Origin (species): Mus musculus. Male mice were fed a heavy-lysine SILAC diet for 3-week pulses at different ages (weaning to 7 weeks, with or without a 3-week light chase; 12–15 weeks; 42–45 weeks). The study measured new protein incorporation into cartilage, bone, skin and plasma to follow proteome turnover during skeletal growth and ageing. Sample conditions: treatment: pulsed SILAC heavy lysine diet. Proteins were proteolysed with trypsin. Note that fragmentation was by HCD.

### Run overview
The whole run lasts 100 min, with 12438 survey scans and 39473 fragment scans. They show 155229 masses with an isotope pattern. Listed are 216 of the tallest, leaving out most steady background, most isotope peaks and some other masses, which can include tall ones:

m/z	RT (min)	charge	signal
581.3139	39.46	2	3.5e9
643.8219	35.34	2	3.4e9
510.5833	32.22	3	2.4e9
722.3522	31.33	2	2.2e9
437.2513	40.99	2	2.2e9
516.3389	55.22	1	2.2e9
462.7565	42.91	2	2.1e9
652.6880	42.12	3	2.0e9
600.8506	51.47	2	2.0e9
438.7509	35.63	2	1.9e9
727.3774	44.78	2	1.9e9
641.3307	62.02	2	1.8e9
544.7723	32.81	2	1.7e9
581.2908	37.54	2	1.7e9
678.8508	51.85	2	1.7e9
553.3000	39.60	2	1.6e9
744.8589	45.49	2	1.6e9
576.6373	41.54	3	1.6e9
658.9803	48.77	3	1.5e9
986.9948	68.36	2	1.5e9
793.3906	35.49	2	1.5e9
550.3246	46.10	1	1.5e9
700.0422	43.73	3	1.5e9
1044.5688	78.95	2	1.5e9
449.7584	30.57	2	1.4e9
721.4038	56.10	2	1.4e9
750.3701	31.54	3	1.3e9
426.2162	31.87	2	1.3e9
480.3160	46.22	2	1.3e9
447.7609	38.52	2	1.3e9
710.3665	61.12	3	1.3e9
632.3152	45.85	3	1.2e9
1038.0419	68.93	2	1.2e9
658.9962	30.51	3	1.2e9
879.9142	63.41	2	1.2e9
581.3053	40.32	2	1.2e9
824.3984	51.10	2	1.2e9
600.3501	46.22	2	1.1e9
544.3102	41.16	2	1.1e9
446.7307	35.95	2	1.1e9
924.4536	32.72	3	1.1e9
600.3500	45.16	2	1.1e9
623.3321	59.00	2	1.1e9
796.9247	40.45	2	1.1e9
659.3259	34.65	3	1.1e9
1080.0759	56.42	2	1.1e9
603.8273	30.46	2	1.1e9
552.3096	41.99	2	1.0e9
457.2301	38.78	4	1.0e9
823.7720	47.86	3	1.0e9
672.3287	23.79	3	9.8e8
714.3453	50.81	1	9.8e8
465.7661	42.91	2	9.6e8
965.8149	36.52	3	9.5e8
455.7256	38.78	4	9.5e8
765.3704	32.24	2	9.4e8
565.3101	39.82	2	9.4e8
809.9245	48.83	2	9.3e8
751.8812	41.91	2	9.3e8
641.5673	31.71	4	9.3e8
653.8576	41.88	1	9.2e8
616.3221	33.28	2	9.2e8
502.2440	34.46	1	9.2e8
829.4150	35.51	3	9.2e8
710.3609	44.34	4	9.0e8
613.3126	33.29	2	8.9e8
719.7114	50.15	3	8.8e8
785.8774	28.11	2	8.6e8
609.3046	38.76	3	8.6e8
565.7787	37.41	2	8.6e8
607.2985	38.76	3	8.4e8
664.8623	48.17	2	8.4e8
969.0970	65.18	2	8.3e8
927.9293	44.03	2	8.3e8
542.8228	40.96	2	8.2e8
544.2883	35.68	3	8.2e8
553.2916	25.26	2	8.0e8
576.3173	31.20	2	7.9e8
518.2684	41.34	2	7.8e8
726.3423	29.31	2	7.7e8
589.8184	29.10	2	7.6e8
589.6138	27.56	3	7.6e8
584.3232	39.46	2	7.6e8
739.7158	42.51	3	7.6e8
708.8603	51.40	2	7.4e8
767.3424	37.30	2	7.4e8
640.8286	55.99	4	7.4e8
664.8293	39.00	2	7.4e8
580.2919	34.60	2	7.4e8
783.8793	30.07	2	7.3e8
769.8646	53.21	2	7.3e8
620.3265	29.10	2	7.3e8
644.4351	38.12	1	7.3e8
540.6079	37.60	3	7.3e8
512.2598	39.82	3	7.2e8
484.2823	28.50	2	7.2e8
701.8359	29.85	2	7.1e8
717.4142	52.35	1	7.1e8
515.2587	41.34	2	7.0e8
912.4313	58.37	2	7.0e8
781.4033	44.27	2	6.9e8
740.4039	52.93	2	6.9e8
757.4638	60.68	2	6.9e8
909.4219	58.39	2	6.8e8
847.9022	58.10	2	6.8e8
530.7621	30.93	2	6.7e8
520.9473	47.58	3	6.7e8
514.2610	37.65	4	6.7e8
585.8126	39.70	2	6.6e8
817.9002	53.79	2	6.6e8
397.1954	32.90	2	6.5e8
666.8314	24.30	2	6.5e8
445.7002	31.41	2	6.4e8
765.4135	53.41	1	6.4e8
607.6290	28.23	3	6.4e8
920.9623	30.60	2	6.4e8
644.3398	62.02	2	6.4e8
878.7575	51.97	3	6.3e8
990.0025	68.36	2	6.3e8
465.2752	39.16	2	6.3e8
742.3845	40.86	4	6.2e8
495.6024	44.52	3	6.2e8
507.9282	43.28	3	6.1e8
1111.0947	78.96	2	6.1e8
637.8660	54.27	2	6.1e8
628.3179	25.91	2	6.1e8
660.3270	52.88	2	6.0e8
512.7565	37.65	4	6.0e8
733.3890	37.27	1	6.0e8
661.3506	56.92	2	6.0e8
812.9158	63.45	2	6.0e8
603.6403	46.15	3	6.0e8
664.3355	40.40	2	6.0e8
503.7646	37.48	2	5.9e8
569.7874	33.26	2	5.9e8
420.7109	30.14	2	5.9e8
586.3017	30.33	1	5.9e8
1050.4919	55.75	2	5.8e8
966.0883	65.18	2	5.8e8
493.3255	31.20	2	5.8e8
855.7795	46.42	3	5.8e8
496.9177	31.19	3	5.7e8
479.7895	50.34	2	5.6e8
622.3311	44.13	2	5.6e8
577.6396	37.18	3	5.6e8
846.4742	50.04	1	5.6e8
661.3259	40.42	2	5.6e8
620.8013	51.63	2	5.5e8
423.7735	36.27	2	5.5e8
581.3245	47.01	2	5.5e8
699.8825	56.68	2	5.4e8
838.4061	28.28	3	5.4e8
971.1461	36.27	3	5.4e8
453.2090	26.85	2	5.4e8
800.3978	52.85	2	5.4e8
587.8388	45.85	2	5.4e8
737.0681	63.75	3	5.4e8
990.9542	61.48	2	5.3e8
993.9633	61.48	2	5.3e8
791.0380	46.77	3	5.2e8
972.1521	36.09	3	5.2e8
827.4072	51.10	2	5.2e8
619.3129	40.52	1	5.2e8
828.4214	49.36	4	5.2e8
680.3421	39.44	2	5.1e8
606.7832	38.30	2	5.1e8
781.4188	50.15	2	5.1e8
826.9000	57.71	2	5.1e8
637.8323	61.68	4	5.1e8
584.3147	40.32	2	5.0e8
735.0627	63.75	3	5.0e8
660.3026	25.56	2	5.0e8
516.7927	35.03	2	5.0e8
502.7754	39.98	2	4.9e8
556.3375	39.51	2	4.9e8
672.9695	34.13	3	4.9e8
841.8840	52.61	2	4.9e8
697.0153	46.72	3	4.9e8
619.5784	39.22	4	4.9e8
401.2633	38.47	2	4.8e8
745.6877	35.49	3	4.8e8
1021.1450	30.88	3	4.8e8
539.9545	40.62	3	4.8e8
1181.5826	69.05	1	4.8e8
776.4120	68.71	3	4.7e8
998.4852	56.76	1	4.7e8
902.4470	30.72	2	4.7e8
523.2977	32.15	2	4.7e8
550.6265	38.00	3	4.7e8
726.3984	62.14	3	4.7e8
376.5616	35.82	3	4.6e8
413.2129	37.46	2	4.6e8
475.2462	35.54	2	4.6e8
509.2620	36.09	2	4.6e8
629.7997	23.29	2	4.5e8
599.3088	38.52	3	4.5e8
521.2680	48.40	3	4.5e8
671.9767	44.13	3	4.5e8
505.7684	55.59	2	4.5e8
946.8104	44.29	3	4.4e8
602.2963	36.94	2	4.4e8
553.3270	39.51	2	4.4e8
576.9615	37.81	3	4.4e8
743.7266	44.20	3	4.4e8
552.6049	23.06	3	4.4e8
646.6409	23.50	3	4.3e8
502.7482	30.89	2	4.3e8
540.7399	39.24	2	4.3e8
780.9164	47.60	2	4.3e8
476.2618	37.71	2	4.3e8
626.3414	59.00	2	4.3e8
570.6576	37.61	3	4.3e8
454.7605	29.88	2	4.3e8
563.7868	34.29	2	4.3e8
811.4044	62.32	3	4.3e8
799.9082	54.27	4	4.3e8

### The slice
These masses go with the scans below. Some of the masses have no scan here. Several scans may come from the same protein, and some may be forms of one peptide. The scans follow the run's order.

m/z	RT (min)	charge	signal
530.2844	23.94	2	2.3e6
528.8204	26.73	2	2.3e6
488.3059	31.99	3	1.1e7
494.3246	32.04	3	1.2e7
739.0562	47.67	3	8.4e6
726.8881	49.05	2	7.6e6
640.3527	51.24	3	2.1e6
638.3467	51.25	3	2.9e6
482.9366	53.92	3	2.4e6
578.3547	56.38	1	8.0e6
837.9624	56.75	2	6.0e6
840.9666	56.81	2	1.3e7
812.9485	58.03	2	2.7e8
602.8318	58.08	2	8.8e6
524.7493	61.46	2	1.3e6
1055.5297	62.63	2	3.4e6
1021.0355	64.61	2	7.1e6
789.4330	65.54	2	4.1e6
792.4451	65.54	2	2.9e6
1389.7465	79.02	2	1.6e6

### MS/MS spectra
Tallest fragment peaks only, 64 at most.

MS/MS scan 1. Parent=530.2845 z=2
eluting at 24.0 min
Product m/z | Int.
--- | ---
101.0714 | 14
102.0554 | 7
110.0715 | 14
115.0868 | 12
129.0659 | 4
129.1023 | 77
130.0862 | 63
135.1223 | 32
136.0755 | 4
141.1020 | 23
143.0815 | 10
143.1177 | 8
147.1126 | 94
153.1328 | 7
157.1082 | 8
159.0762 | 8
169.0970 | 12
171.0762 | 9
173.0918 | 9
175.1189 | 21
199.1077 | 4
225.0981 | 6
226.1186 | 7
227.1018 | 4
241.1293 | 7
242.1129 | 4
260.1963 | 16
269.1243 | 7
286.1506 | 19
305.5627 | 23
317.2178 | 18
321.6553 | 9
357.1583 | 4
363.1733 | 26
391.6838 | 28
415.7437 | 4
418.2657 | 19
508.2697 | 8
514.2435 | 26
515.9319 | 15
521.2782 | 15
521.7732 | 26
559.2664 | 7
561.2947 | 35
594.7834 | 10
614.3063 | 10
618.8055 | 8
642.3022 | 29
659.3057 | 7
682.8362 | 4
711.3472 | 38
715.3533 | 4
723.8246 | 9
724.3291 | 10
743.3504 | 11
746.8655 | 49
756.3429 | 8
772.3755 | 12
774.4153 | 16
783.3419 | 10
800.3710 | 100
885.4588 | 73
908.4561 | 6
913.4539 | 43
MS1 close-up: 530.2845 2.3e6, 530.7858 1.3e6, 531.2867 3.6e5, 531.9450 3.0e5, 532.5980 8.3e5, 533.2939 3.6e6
Identified fragments: 101.0714 [immonium Q], 102.0554 [immonium E], 129.1023 [y1-H2O], 130.0862 [y1-NH3], 147.1126 [y1], 159.0762 [internal TG], 199.1077 [internal EP-CO], 227.1018 [internal EP], 260.1963 [y2], 269.1243 [b2-NH3], 286.1506 [b2], 317.2178 [y3], 321.6553 [b5^2+], 357.1583 [internal PMQ], 363.1733 [b6-H2O^2+], 391.6838 [b7-H2O^2+], 418.2657 [y4], 514.2435 [b4], 521.2782 [p-H2O^2+], 521.7732 [p-NH3^2+], 614.3063 [a5], 642.3022 [b5], 715.3533 [a6], 743.3504 [b6], 772.3755 [a7], 774.4153 [y7], 783.3419 [b7-NH3], 800.3710 [b7], 885.4588 [a8], 913.4539 [b8]
Potential peptides:
  REPMQTGIK [very high]
Protein: ATP synthase F(1) complex subunit alpha, mitochondrial (Atp5f1a, Q03265)

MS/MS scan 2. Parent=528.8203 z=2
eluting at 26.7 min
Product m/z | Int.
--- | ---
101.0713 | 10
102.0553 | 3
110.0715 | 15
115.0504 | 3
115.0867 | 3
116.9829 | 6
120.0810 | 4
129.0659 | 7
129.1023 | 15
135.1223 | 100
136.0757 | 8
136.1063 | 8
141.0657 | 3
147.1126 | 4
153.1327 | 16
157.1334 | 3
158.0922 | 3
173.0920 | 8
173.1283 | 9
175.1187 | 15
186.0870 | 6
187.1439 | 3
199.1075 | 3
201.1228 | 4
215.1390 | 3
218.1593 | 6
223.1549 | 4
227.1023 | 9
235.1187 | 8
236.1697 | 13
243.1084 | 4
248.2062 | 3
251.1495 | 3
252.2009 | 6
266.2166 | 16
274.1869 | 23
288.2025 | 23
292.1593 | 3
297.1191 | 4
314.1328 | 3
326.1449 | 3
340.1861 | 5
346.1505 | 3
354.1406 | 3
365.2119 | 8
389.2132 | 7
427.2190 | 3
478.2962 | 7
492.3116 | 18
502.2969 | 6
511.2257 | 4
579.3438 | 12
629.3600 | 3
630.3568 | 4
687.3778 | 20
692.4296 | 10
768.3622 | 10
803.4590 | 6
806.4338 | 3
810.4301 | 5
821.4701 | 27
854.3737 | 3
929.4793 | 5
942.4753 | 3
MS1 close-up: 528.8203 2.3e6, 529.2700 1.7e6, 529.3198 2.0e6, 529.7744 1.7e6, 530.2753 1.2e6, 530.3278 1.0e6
Identified fragments: 102.0553 [immonium E], 135.1223 [y1-H2O], 136.1063 [y1-NH3], 153.1327 [y1], 218.1593 [b2-H2O], 236.1697 [b2], 248.2062 [y2-H2O], 266.2166 [y2], 314.1328 [internal SPE], 340.1861 [internal PEL], 365.2119 [b3], 427.2190 [internal ELSP], 478.2962 [b4], 492.3116 [y4], 579.3438 [y5], 692.4296 [y6], 803.4590 [y7-H2O], 821.4701 [y7]
Potential peptides:
  TK[Label:13C(6)]ELSPELK[Label:13C(6)] [very high]
Protein: Neutrophil gelatinase-associated lipocalin (Lcn2, P11672)

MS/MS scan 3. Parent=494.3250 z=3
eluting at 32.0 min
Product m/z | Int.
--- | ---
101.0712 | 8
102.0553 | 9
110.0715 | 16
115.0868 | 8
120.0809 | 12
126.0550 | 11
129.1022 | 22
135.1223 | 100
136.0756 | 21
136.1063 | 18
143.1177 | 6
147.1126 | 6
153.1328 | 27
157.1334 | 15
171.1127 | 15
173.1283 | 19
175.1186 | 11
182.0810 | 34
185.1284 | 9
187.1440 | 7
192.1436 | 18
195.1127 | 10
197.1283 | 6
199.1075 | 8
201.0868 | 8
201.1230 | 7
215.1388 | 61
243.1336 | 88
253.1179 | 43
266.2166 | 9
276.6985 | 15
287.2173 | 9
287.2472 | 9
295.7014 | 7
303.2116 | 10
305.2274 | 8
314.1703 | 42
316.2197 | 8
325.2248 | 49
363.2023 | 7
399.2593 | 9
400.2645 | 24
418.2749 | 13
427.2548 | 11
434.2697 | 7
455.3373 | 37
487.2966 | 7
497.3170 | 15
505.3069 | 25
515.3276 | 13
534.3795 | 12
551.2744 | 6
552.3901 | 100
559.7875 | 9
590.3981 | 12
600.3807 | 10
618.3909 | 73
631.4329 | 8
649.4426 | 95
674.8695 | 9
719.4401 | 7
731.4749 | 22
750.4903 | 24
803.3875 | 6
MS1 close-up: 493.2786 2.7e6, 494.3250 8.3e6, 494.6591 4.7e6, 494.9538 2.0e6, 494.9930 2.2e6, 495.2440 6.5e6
Identified fragments: 102.0553 [immonium E], 135.1223 [y1-H2O], 136.1063 [y1-NH3], 153.1328 [y1], 157.1334 [internal AI-CO], 171.1127 [internal TP-CO], 175.1186 [b2-NH3], 185.1284 [internal AI], 187.1440 [internal IT-CO], 192.1436 [b2], 195.1127 [internal PP], 197.1283 [internal IT-H2O], 199.1075 [internal TP], 201.0868 [internal EA], 215.1388 [internal IT], 243.1336 [internal LE], 276.6985 [y5^2+], 287.2173 [b3-H2O], 287.2472 [y2], 303.2116 [internal PAK[Label:13C(6)]], 305.2274 [b3], 314.1703 [internal LEA], 325.2248 [y6^2+], 363.2023 [internal PPPA], 399.2593 [internal AIIT], 400.2645 [internal PPAK[Label:13C(6)]], 427.2548 [internal LEAI], 434.2697 [b4], 455.3373 [y4], 487.2966 [b5-H2O], 497.3170 [internal PPPAK[Label:13C(6)]], 505.3069 [b5], 552.3901 [y5], 590.3981 [a6], 600.3807 [b6-H2O], 618.3909 [b6], 649.4426 [y6], 731.4749 [b7], 750.4903 [y7]
Potential peptides:
  GK[Label:13C(6)]LEAIITPPPAK[Label:13C(6)]K[Label:13C(6)] [very high]
Protein: Core histone macro-H2A.1 (Macroh2a1, Q9QZQ8)

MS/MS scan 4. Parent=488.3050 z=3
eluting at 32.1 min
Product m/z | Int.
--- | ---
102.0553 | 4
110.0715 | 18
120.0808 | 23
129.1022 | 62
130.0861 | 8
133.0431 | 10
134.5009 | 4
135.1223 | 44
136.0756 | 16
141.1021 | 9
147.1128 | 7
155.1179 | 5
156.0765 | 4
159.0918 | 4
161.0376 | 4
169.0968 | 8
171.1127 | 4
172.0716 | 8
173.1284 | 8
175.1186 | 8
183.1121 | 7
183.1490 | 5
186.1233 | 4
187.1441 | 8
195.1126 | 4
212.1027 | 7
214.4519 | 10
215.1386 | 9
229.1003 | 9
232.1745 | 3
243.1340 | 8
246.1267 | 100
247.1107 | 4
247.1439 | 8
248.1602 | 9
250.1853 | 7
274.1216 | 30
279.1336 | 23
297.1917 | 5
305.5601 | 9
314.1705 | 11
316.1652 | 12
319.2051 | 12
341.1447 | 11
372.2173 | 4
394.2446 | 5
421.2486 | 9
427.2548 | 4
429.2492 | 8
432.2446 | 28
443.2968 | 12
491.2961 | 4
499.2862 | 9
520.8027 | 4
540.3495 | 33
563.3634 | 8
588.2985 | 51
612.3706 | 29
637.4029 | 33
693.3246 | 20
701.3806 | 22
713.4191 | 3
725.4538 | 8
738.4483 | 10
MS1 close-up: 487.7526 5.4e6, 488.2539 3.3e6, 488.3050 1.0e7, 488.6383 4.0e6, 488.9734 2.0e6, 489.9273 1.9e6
Identified fragments: 102.0553 [immonium E], 129.1022 [y1-H2O], 130.0861 [y1-NH3], 141.1021 [b3-H2O^2+], 147.1128 [y1], 169.0968 [b2-NH3], 186.1233 [b2], 297.1917 [internal PAK], 314.1705 [internal LEA], 319.2051 [y6^2+], 394.2446 [internal PPAK], 427.2548 [internal LEAI], 443.2968 [y4], 491.2961 [internal PPPAK], 499.2862 [b5], 540.3495 [y5], 612.3706 [b6], 637.4029 [y6], 725.4538 [b7], 738.4483 [y7]
Potential peptides:
  GKLEAIITPPPAKK [very high]
Protein: Core histone macro-H2A.1 (Macroh2a1, Q9QZQ8)

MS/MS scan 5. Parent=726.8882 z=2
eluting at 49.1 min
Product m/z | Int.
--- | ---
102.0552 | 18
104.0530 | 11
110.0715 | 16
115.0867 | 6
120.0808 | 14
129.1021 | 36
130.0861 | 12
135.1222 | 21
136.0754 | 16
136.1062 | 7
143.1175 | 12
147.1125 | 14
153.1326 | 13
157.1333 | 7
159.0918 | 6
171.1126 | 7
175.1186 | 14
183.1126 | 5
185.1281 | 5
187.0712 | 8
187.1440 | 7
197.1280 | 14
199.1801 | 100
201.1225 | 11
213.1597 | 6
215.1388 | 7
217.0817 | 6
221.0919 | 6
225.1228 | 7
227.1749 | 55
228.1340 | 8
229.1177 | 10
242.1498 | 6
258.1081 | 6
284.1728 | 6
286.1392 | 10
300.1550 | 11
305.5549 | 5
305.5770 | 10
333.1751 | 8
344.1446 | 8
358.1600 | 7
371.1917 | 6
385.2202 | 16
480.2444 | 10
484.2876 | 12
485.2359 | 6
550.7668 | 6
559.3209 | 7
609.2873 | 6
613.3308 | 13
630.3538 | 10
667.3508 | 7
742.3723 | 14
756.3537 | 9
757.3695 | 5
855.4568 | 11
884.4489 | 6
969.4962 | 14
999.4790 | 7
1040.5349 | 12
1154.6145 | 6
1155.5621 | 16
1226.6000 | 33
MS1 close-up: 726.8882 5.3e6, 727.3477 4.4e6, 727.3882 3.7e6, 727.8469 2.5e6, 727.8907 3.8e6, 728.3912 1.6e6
Identified fragments: 102.0552 [immonium E], 104.0530 [immonium M], 135.1222 [y1-H2O], 136.1062 [y1-NH3], 153.1326 [y1], 157.1333 [internal LA-CO], 183.1126 [internal VT-H2O], 185.1281 [internal LA], 187.0712 [internal AD], 199.1801 [a2], 201.1225 [internal VT], 227.1749 [b2], 228.1340 [internal NL], 229.1177 [internal EV], 258.1081 [internal ADA], 284.1728 [y2], 300.1550 [internal LAD], 358.1600 [internal EEV], 371.1917 [internal LADA], 385.2202 [y3], 484.2876 [y4], 613.3308 [y5], 742.3723 [y6], 855.4568 [y7], 1040.5349 [y9], 1155.5621 [y10], 1226.6000 [y11]
Potential peptides:
  LLADANLEEVTMK[Label:13C(6)] [very high]
Protein: Protein DEK (Dek, Q7TNV0)

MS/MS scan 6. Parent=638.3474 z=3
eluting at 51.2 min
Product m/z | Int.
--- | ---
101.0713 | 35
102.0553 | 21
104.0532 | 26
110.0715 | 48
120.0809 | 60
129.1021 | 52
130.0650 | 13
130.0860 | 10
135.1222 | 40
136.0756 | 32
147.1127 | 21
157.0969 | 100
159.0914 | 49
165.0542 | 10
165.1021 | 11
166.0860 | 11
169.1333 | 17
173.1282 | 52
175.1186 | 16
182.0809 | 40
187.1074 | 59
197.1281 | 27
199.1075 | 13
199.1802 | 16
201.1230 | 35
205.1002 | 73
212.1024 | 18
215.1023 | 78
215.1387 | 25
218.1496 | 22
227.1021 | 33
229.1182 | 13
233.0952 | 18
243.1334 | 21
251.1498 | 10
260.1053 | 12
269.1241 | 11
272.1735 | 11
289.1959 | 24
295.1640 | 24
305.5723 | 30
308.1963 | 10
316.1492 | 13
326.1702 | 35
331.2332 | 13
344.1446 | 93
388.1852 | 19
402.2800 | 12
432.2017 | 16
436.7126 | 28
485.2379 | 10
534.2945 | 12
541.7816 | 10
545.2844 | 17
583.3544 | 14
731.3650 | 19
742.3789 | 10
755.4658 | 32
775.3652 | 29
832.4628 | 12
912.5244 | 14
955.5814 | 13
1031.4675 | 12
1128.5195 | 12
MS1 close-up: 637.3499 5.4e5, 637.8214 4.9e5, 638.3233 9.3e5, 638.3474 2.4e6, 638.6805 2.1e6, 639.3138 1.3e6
Identified fragments: 101.0713 [immonium Q], 102.0553 [immonium E], 104.0532 [immonium M], 110.0715 [immonium H], 120.0809 [immonium F], 129.1021 [y1-H2O], 130.0860 [y1-NH3], 147.1127 [y1], 201.1230 [y2-NH3], 205.1002 [a2], 218.1496 [y2], 233.0952 [b2], 326.1702 [internal PVE], 331.2332 [y3], 755.4658 [y7], 832.4628 [y15-NH3^2+], 955.5814 [y9]
Potential peptides:
  TMQALEFHTVPVEVLAK [very high]
Protein: Galectin-3-binding protein (Lgals3bp, Q07797)

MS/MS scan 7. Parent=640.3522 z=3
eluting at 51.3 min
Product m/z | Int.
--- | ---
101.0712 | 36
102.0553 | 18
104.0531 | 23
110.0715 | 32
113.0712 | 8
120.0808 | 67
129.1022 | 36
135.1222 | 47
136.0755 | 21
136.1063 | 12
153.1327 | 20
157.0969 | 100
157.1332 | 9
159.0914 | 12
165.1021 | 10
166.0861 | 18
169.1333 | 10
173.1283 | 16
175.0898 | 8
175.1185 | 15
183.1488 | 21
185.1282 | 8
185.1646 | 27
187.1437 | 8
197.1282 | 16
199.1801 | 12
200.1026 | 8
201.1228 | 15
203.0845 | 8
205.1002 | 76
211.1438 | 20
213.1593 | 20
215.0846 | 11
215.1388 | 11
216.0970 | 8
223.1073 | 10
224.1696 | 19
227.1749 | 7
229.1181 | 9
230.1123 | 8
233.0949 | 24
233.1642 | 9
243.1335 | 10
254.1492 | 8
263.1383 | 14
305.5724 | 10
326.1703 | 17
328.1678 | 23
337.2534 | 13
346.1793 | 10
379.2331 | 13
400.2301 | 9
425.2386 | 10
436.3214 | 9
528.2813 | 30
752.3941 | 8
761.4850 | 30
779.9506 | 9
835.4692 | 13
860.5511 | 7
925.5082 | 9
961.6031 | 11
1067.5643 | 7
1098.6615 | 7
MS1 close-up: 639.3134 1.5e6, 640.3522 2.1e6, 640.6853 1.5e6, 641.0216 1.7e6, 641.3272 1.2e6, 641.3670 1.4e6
Compared with scan 6, the neutral mass is about 6.01 Da heavier. The peaks in common include that scan's b2. Shifted by that mass: scan 6's y1 to 153.1327, y2 to 224.1696, y3 to 337.2534, y7 to 761.4850, y9 to 961.6031.
Identified fragments: 101.0712 [immonium Q], 102.0553 [immonium E], 104.0531 [immonium M], 110.0715 [immonium H], 120.0808 [immonium F], 135.1222 [y1-H2O], 136.1063 [y1-NH3], 153.1327 [y1], 205.1002 [a2], 215.0846 [b2-H2O], 224.1696 [y2], 233.0949 [b2], 326.1703 [internal PVE], 337.2534 [y3], 425.2386 [internal VPVE], 436.3214 [y4], 761.4850 [y7], 779.9506 [y14^2+], 835.4692 [y15-NH3^2+], 860.5511 [y8], 961.6031 [y9], 1098.6615 [y10]
Potential peptides:
  TMQALEFHTVPVEVLAK[Label:13C(6)] [very high]
Protein: Galectin-3-binding protein (Lgals3bp, Q07797)

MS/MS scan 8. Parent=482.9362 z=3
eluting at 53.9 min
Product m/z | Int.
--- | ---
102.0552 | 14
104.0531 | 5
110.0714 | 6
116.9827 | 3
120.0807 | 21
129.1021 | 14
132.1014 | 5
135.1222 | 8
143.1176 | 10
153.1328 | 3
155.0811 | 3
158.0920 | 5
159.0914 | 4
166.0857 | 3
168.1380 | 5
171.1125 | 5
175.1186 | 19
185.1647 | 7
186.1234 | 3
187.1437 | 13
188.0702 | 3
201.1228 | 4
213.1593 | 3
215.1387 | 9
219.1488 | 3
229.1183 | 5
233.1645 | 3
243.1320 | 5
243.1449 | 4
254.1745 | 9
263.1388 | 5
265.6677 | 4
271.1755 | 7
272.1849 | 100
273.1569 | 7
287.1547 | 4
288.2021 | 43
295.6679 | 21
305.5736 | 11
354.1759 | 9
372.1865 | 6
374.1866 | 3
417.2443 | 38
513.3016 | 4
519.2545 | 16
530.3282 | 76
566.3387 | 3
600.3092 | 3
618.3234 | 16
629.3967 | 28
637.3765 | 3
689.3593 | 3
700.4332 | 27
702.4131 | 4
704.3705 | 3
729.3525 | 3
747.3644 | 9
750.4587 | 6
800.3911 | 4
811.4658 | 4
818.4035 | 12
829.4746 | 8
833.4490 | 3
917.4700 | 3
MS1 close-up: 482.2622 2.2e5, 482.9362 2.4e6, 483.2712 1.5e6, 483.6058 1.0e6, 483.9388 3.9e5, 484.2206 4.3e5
Identified fragments: 102.0552 [immonium E], 120.0807 [immonium F], 143.1176 [internal AV-CO], 158.0920 [y1-NH3], 171.1125 [internal AV], 175.1186 [y1], 185.1647 [internal VL-CO], 186.1234 [internal GK], 201.1228 [internal VE-CO], 213.1593 [internal VL], 215.1387 [internal LE-CO], 229.1183 [internal VE], 243.1320 [internal LE], 243.1449 [b3], 265.6677 [y4^2+], 271.1755 [y2-NH3], 288.2021 [y2], 354.1759 [b4-H2O], 372.1865 [b4], 374.1866 [b7^2+], 417.2443 [y3], 513.3016 [y4-NH3], 519.2545 [b5], 530.3282 [y4], 600.3092 [b6-H2O], 618.3234 [b6], 629.3967 [y5], 700.4332 [y6], 729.3525 [b7-H2O], 747.3644 [b7], 800.3911 [b8-H2O], 811.4658 [y7-H2O], 818.4035 [b8], 829.4746 [y7], 917.4700 [b9]
Potential peptides:
  GGKEFVEAVLELR [very high]
Protein: Core histone macro-H2A.1 (Macroh2a1, Q9QZQ8)

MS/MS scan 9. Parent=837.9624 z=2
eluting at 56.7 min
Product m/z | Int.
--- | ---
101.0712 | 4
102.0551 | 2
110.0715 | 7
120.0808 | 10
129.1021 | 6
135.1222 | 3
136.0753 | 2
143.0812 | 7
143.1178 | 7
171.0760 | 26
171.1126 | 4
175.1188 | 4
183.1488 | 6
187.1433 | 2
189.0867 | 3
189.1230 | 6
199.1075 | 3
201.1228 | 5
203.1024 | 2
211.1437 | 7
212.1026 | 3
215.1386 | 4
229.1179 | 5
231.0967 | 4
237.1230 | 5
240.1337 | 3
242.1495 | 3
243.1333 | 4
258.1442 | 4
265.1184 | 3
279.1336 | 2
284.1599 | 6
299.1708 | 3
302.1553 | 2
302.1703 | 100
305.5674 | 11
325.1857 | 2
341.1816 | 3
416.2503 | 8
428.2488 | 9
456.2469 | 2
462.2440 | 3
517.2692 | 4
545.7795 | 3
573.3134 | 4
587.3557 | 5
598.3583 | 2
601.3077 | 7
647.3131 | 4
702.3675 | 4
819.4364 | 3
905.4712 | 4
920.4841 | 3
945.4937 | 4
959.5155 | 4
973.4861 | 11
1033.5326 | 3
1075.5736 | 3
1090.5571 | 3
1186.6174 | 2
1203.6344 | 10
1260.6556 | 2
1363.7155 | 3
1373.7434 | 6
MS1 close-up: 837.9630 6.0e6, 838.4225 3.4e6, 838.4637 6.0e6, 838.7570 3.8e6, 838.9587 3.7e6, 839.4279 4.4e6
Identified fragments: 101.0712 [immonium Q], 120.0808 [immonium F], 129.1021 [y1-H2O], 171.1126 [a2], 199.1075 [b2], 240.1337 [internal IGS-H2O], 258.1442 [internal IGS], 302.1703 [y3-NH3], 416.2503 [y4], 428.2488 [a5], 456.2469 [b5], 702.3675 [y7], 959.5155 [y10], 1363.7155 [y14]
Potential peptides:
  TPIGSFLGSLASQPATK [high]
Protein: Acetyl-CoA acetyltransferase, mitochondrial (Acat1, Q8QZT1)

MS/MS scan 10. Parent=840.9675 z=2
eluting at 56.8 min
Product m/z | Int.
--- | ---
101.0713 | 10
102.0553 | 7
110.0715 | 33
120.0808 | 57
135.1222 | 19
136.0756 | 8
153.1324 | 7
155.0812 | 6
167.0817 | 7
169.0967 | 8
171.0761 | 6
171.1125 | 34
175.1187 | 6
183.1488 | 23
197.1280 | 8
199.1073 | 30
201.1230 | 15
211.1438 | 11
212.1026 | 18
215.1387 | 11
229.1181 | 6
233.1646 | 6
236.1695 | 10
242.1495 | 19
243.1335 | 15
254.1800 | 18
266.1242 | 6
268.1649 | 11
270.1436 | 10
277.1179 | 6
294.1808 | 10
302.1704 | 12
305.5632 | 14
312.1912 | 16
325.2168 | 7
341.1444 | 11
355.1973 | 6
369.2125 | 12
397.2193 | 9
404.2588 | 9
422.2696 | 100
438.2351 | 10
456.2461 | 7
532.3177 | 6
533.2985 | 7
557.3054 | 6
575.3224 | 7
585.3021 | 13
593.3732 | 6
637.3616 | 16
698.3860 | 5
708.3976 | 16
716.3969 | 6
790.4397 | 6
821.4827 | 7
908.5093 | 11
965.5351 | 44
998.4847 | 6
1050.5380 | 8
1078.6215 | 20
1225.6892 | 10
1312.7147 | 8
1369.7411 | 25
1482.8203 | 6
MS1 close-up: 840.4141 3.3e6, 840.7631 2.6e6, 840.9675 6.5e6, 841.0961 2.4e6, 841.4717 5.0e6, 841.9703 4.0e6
Relative to scan 9, this peptide measures about 6.01 Da heavier. Shared peaks include scan 9's b2 and b5. Moved by the same mass: scan 9's y4 to 422.2696, y10 to 965.5351, y14 to 1369.7411.
Identified fragments: 101.0713 [immonium Q], 120.0808 [immonium F], 135.1222 [y1-H2O], 153.1324 [y1], 169.0967 [internal PA], 171.1125 [a2], 183.1488 [internal PI-CO], 199.1073 [b2], 201.1230 [internal SL], 211.1438 [internal PI], 236.1695 [y2-H2O], 254.1800 [y2], 268.1649 [internal PIG], 270.1436 [internal PAT], 294.1808 [b3-H2O], 312.1912 [b3], 325.2168 [y3], 355.1973 [internal PIGS], 369.2125 [b4], 404.2588 [y4-H2O], 422.2696 [y4], 438.2351 [b5-H2O], 456.2461 [b5], 532.3177 [y5-H2O], 533.2985 [y5-NH3], 585.3021 [b6-H2O], 637.3616 [y6], 698.3860 [b7-H2O], 708.3976 [y7], 716.3969 [b7], 790.4397 [y16^2+], 821.4827 [y8], 908.5093 [y9], 965.5351 [y10], 1078.6215 [y11], 1225.6892 [y12], 1312.7147 [y13], 1369.7411 [y14], 1482.8203 [y15]
Potential peptides:
  TPIGSFLGSLASQPATK[Label:13C(6)] [very high]
Protein: Acetyl-CoA acetyltransferase, mitochondrial (Acat1, Q8QZT1)

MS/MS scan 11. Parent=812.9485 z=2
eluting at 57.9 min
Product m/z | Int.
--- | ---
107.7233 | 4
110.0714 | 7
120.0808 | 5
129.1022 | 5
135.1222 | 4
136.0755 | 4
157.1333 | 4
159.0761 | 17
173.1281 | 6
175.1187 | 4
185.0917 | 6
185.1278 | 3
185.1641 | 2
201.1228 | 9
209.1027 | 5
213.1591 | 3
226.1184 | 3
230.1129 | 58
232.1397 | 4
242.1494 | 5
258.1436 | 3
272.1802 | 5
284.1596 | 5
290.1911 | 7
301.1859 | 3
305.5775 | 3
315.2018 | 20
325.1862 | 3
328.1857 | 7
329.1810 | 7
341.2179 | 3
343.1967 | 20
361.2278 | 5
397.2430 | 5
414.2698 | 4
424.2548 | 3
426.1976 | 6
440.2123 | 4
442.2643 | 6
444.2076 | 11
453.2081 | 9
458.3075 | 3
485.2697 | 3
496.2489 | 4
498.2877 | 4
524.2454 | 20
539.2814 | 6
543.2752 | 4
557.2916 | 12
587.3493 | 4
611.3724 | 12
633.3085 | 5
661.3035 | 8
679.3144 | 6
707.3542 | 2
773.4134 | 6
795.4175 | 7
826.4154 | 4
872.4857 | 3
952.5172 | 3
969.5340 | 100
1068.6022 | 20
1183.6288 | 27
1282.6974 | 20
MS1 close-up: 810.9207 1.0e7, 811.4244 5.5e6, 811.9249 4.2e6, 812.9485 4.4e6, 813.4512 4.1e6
Identified fragments: 157.1333 [internal AI-CO], 159.0761 [b2], 175.1187 [y1], 185.1278 [internal AI], 185.1641 [internal IV-CO], 213.1591 [internal IV], 230.1129 [b3], 232.1397 [y2], 242.1494 [internal GAI], 315.2018 [a4], 325.1862 [b4-H2O], 328.1857 [internal IVD], 341.2179 [internal GAIV], 343.1967 [b4], 414.2698 [a5], 424.2548 [b5-H2O], 442.2643 [b5], 458.3075 [y4], 485.2697 [y9^2+], 539.2814 [b6-H2O], 557.2916 [b6], 587.3493 [y5], 773.4134 [y7], 872.4857 [y8], 969.5340 [y9], 1068.6022 [y10], 1183.6288 [y11], 1282.6974 [y12]
Potential peptides:
  TGAIVDVPVGEELLGR [very high]
Protein: ATP synthase F(1) complex subunit alpha, mitochondrial (Atp5f1a, Q03265)

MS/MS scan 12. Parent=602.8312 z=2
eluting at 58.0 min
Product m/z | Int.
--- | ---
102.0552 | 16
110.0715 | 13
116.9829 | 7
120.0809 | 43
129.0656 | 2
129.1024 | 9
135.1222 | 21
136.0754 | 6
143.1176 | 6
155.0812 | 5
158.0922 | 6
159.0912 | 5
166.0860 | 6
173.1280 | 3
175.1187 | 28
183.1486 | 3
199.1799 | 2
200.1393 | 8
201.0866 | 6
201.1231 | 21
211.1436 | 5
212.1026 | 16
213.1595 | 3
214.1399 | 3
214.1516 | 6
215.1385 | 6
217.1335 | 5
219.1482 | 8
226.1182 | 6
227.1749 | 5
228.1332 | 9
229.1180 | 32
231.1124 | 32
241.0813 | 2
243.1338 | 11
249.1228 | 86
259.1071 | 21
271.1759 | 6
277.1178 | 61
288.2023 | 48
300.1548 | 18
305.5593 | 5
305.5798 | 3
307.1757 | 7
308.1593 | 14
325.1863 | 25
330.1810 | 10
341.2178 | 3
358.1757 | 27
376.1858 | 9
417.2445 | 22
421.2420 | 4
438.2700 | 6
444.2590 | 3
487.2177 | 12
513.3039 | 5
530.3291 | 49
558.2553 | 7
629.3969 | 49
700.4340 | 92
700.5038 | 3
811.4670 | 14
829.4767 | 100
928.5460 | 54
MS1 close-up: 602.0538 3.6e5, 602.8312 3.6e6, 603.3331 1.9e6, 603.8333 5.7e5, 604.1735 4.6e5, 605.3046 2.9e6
Against scan 8, this peptide measures about 242.14 Da lighter. The peaks in common include scan 8's y1, y2, y3, y4, y5, y6 and y7. Moved by the same mass: scan 8's b5 to 277.1178 (b2 here), b6 to 376.1858 (b3 here).
Identified fragments: 102.0552 [a1], 120.0809 [immonium F], 158.0922 [y1-NH3], 175.1187 [y1], 201.0866 [internal EA], 201.1231 [internal VE-CO], 213.1595 [internal VL], 215.1385 [internal LE-CO], 229.1180 [internal VE], 243.1338 [internal LE], 249.1228 [a2], 259.1071 [b2-H2O], 271.1759 [y2-NH3], 277.1178 [b2], 288.2023 [y2], 300.1548 [internal VEA], 358.1757 [b3-H2O], 376.1858 [b3], 417.2445 [y3], 487.2177 [b4-H2O], 513.3039 [y4-NH3], 530.3291 [y4], 558.2553 [b5-H2O], 629.3969 [y5], 700.4340 [y6], 811.4670 [y7-H2O], 829.4767 [y7], 928.5460 [y8]
Potential peptides:
  EFVEAVLELR [very high]
Protein: Core histone macro-H2A.1 (Macroh2a1, Q9QZQ8)

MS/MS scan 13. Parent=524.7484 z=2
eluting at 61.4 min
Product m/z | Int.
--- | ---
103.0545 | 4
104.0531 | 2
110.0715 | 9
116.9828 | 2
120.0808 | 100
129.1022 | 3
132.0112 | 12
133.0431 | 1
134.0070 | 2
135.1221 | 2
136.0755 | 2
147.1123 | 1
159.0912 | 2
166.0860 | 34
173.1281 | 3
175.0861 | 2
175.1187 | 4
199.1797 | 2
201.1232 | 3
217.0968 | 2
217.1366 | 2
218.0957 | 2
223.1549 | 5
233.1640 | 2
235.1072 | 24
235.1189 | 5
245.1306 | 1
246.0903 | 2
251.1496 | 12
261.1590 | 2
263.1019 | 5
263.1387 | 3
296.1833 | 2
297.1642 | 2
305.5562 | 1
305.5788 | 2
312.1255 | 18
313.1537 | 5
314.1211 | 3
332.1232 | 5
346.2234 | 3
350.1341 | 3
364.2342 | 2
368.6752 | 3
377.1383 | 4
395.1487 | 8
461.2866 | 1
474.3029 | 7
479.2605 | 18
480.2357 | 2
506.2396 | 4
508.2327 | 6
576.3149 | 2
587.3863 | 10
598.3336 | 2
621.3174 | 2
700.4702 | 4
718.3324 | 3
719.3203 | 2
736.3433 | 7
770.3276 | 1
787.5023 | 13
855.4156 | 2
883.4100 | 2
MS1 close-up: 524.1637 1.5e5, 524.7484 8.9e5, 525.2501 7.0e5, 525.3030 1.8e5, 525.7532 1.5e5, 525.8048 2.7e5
Identified fragments: 110.0715 [immonium H], 120.0808 [immonium F], 133.0431 [a1], 166.0860 [y1], 223.1549 [internal HL-CO], 235.1072 [internal DF-CO], 235.1189 [internal PH], 251.1496 [internal HL], 263.1019 [internal DF], 313.1537 [y2], 364.2342 [internal HLL], 368.6752 [b6^2+], 377.1383 [b3-H2O], 395.1487 [b3], 461.2866 [internal PHLL], 479.2605 [internal HLLD], 480.2357 [a4], 508.2327 [b4], 576.3149 [internal PHLLD], 621.3174 [b5], 718.3324 [b6-H2O], 736.3433 [b6], 855.4156 [a7], 883.4100 [b7]
Potential peptides:
  C[Carbamidomethyl]PHLLDFF [very high]
Protein: Neutrophil cytosol factor 1 (Ncf1, Q09014)

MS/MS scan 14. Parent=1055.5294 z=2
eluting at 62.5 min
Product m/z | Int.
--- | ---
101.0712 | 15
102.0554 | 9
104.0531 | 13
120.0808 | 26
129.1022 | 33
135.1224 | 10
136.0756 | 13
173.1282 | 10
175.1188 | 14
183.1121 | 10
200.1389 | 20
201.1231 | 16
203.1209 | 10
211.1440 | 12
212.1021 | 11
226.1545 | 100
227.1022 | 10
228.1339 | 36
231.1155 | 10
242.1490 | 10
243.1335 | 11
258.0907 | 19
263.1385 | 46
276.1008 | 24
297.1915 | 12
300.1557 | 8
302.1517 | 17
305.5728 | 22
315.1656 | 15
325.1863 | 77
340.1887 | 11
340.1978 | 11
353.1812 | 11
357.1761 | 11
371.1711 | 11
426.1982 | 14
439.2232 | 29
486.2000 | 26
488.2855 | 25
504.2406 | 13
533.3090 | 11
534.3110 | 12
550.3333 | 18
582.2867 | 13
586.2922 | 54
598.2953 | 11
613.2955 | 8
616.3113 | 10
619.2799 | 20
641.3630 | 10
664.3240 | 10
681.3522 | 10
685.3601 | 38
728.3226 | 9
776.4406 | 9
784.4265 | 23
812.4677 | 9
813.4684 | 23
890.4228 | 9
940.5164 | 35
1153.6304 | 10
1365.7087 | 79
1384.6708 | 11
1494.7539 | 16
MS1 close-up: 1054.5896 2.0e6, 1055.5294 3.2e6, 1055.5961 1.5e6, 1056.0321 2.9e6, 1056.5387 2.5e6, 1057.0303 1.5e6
Identified fragments: 102.0554 [immonium E], 104.0531 [immonium M], 120.0808 [immonium F], 135.1224 [y1-H2O], 258.0907 [b3-H2O], 276.1008 [b3], 315.1656 [internal SLN], 340.1887 [internal LEP], 357.1761 [internal NLE], 371.1711 [b4-H2O], 426.1982 [internal PDNV], 439.2232 [y4], 486.2000 [b5-NH3], 582.2867 [internal PDNVGV], 586.2922 [y5], 598.2953 [b6-H2O], 616.3113 [b6], 685.3601 [y6], 728.3226 [b7-NH3], 784.4265 [y7], 940.5164 [y9], 1153.6304 [y11], 1365.7087 [y13], 1494.7539 [y14]
Potential peptides:
  GMSLNLEPDNVGVVVFGNDK[Label:13C(6)] [high]
Protein: ATP synthase F(1) complex subunit alpha, mitochondrial (Atp5f1a, Q03265)

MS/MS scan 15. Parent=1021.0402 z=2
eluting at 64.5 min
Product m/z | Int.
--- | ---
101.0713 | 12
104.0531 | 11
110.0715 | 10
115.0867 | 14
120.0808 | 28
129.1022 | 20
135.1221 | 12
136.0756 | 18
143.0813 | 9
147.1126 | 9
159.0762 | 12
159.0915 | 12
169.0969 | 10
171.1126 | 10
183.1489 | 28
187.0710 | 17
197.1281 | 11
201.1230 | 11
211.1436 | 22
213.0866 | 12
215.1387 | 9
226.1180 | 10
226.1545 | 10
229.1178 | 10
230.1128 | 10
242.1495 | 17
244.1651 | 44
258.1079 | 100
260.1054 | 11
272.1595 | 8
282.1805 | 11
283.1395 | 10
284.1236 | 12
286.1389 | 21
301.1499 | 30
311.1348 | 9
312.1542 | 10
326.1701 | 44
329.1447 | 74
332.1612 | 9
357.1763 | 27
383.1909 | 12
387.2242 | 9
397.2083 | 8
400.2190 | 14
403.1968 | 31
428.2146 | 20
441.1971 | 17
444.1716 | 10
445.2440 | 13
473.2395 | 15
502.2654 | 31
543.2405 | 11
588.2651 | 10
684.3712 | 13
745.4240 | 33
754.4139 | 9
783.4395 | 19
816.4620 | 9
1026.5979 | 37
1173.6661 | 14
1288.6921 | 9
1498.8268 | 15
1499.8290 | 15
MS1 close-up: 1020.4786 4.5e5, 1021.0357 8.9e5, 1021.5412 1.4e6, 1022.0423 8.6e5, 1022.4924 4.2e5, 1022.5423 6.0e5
Identified fragments: 115.0867 [internal AA-CO], 120.0808 [immonium F], 129.1022 [y1-H2O], 136.0756 [immonium Y], 143.0813 [internal AA], 147.1126 [y1], 159.0762 [a2], 169.0969 [internal AP], 171.1126 [internal AV], 183.1489 [internal PI-CO], 187.0710 [b2], 197.1281 [internal VP], 201.1230 [internal ID-CO], 211.1436 [internal PI], 213.0866 [internal DP], 226.1545 [y2-H2O], 229.1178 [internal ID], 230.1128 [a3], 242.1495 [internal AAV], 244.1651 [y2], 258.1079 [b3], 282.1805 [internal PLA], 286.1389 [internal AVD], 301.1499 [a4], 311.1348 [b4-H2O], 312.1542 [internal VDP], 326.1701 [internal DPI], 329.1447 [b4], 332.1612 [internal PAY], 357.1763 [internal DAAV], 383.1909 [internal AVDP], 400.2190 [a5], 403.1968 [internal APAY], 428.2146 [b5], 441.1971 [internal DPID], 473.2395 [internal PIDF], 502.2654 [internal PAYAV], 543.2405 [b6], 745.4240 [y7], 816.4620 [y8], 1026.5979 [y10], 1173.6661 [y11], 1288.6921 [y12], 1498.8268 [y14], 1499.8290 [y14 isotope]
Potential peptides:
  ADAAVDPIDFPLAPAYAVPK [very high]
Protein: Acetyl-CoA acetyltransferase, mitochondrial (Acat1, Q8QZT1)

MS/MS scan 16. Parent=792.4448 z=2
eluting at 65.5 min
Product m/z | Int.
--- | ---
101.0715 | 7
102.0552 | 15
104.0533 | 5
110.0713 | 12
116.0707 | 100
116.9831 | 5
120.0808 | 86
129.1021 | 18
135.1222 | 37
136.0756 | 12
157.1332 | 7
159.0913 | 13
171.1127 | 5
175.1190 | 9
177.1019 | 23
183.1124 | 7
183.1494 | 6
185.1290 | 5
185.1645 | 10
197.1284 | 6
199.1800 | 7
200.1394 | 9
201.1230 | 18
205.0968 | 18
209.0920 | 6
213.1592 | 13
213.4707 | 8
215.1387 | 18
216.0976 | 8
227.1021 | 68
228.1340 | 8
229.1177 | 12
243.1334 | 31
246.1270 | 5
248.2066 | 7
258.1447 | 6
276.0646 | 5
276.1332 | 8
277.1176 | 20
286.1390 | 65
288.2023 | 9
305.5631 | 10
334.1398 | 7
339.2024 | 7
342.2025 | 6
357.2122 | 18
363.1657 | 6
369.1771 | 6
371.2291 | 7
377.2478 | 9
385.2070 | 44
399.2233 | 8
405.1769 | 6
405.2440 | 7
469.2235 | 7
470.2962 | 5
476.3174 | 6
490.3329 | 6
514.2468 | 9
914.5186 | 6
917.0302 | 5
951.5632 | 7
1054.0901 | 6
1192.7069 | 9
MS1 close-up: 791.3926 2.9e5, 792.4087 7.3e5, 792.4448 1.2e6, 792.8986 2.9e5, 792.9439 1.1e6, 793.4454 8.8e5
Identified fragments: 102.0552 [immonium E], 116.0707 [y1], 120.0808 [immonium F], 227.1021 [y2-H2O], 248.2066 [b2], 276.1332 [internal AGF], 334.1398 [internal GFE], 342.2025 [internal EIV], 363.1657 [internal TNF], 377.2478 [b3], 405.1769 [internal AGFE], 476.3174 [internal K[Label:13C(6)]EIV], 490.3329 [b4], 951.5632 [b8], 1192.7069 [b11]
Potential peptides:
  LK[Label:13C(6)]EIVTNFLAGFEP [moderate]
Protein: ATP synthase F(1) complex subunit alpha, mitochondrial (Atp5f1a, Q03265), if the peptide is right

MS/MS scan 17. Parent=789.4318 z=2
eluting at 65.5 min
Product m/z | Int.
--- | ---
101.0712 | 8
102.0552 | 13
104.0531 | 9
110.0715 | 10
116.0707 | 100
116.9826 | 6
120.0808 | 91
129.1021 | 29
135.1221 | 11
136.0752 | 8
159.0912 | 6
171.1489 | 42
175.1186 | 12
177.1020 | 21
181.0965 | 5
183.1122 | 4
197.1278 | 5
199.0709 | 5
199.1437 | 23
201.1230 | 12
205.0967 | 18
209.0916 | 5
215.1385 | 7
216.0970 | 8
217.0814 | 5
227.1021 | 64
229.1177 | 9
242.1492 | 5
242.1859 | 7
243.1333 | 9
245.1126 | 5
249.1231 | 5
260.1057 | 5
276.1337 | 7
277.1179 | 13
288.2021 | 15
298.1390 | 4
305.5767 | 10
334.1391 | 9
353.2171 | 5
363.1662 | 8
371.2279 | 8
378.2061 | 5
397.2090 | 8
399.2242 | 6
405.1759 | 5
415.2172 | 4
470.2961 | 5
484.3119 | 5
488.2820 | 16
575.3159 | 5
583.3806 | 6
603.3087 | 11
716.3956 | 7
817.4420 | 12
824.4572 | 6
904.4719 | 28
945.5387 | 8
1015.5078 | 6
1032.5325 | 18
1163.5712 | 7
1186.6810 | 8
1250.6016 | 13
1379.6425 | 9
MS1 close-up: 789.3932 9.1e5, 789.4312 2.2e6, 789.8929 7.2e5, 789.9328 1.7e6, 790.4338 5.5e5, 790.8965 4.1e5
Identified fragments: 102.0552 [immonium E], 116.0707 [y1], 120.0808 [immonium F], 227.1021 [y2-H2O], 242.1492 [internal LAG], 242.1859 [b2], 245.1126 [y2], 276.1337 [internal AGF], 334.1391 [internal GFE], 353.2171 [b3-H2O], 363.1662 [internal TNF], 371.2279 [b3], 405.1759 [internal AGFE], 470.2961 [internal KEIV], 484.3119 [b4], 583.3806 [b5], 945.5387 [b8], 1186.6810 [b11]
Potential peptides:
  LKEIVTNFLAGFEP [very high]
Protein: ATP synthase F(1) complex subunit alpha, mitochondrial (Atp5f1a, Q03265)

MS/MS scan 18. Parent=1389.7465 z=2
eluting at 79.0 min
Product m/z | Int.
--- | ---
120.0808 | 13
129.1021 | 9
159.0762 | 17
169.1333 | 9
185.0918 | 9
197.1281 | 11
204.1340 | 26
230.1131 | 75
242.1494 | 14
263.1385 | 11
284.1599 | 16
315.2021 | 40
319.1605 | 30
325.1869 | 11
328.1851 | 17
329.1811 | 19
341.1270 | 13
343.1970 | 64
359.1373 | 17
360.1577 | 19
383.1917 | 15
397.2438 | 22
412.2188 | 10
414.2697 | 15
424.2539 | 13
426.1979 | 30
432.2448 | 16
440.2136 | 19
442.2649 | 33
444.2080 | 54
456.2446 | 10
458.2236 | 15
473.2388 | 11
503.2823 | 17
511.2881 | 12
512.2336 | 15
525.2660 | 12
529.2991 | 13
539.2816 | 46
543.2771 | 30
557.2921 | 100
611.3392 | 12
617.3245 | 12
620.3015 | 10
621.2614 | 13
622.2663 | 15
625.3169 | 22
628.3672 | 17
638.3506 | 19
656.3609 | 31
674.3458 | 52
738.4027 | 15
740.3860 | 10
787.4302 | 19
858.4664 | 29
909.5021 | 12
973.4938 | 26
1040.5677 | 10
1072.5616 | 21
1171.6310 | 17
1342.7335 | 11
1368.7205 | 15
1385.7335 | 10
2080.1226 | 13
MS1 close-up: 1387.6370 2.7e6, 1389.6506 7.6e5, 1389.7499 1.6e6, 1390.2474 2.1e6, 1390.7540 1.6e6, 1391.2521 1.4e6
Identified fragments: 129.1021 [y1-H2O], 159.0762 [b2], 169.1333 [internal VP-CO], 197.1281 [internal VP], 204.1340 [y2], 230.1131 [b3], 242.1494 [internal GAI], 315.2021 [a4], 319.1605 [y3], 325.1869 [b4-H2O], 328.1851 [internal IVD], 343.1970 [b4], 383.1917 [internal PVGE], 414.2697 [a5], 424.2539 [b5-H2O], 432.2448 [y4], 442.2649 [b5], 503.2823 [y5], 512.2336 [internal PVGEE], 529.2991 [a6], 539.2816 [b6-H2O], 557.2921 [b6], 617.3245 [y6], 625.3169 [internal PVGEEL], 628.3672 [a7], 638.3506 [b7-H2O], 656.3609 [b7], 674.3458 [y7], 787.4302 [y8], 858.4664 [y9], 909.5021 [b10], 973.4938 [y10], 1072.5616 [y11], 1171.6310 [y12]
Potential peptides:
  TGAIVDVPVGEELLGRVVDALGNAIDGK as its M+1 isotope [high]
Protein: ATP synthase F(1) complex subunit alpha, mitochondrial (Atp5f1a, Q03265)

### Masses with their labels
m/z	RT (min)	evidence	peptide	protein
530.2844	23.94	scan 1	REPMQTGIK	Atp5f1a
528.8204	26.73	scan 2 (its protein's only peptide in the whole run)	TK[Label:13C(6)]ELSPELK[Label:13C(6)]	Lcn2 (rests on one peptide)
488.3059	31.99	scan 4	GKLEAIITPPPAKK	Macroh2a1
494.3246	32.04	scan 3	GK[Label:13C(6)]LEAIITPPPAK[Label:13C(6)]K[Label:13C(6)]	Macroh2a1
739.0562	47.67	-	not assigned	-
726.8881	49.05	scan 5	LLADANLEEVTMK[Label:13C(6)]	Dek
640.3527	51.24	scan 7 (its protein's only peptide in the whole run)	TMQALEFHTVPVEVLAK[Label:13C(6)]	Lgals3bp (rests on one peptide)
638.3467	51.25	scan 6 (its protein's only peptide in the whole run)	TMQALEFHTVPVEVLAK	Lgals3bp (rests on one peptide)
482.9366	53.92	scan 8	GGKEFVEAVLELR	Macroh2a1
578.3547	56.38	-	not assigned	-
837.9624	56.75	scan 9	TPIGSFLGSLASQPATK	Acat1
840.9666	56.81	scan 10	TPIGSFLGSLASQPATK[Label:13C(6)]	Acat1
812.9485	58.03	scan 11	TGAIVDVPVGEELLGR	Atp5f1a
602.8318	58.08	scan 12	EFVEAVLELR	Macroh2a1
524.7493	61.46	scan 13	C[Carbamidomethyl]PHLLDFF	Ncf1
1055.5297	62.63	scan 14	GMSLNLEPDNVGVVVFGNDK[Label:13C(6)]	Atp5f1a
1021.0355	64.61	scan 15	ADAAVDPIDFPLAPAYAVPK	Acat1
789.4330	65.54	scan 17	LKEIVTNFLAGFEP	Atp5f1a
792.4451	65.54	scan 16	LK[Label:13C(6)]EIVTNFLAGFEP (uncertain)	Atp5f1a, if the peptide is right
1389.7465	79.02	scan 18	TGAIVDVPVGEELLGRVVDALGNAIDGK as its M+1 isotope	Atp5f1a

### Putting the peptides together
- Scans 1, 11, 14, 17 and 18: 5 peptides of ATP synthase F(1) complex subunit alpha, mitochondrial (Atp5f1a, Q03265). These scans cover residues 104-123, 134-161, 186-194 and 540-553 of its 553 residues. Scan 16 may belong here too.
- Scans 3, 4, 8 and 12: 3 peptides of Core histone macro-H2A.1 (Macroh2a1, Q9QZQ8). These scans cover residues 122-135 and 234-246 of its 369 residues.
- Scans 9, 10 and 15: 2 peptides of Acetyl-CoA acetyltransferase, mitochondrial (Acat1, Q8QZT1). These scans cover residues 47-63 and 313-332 of its 424 residues.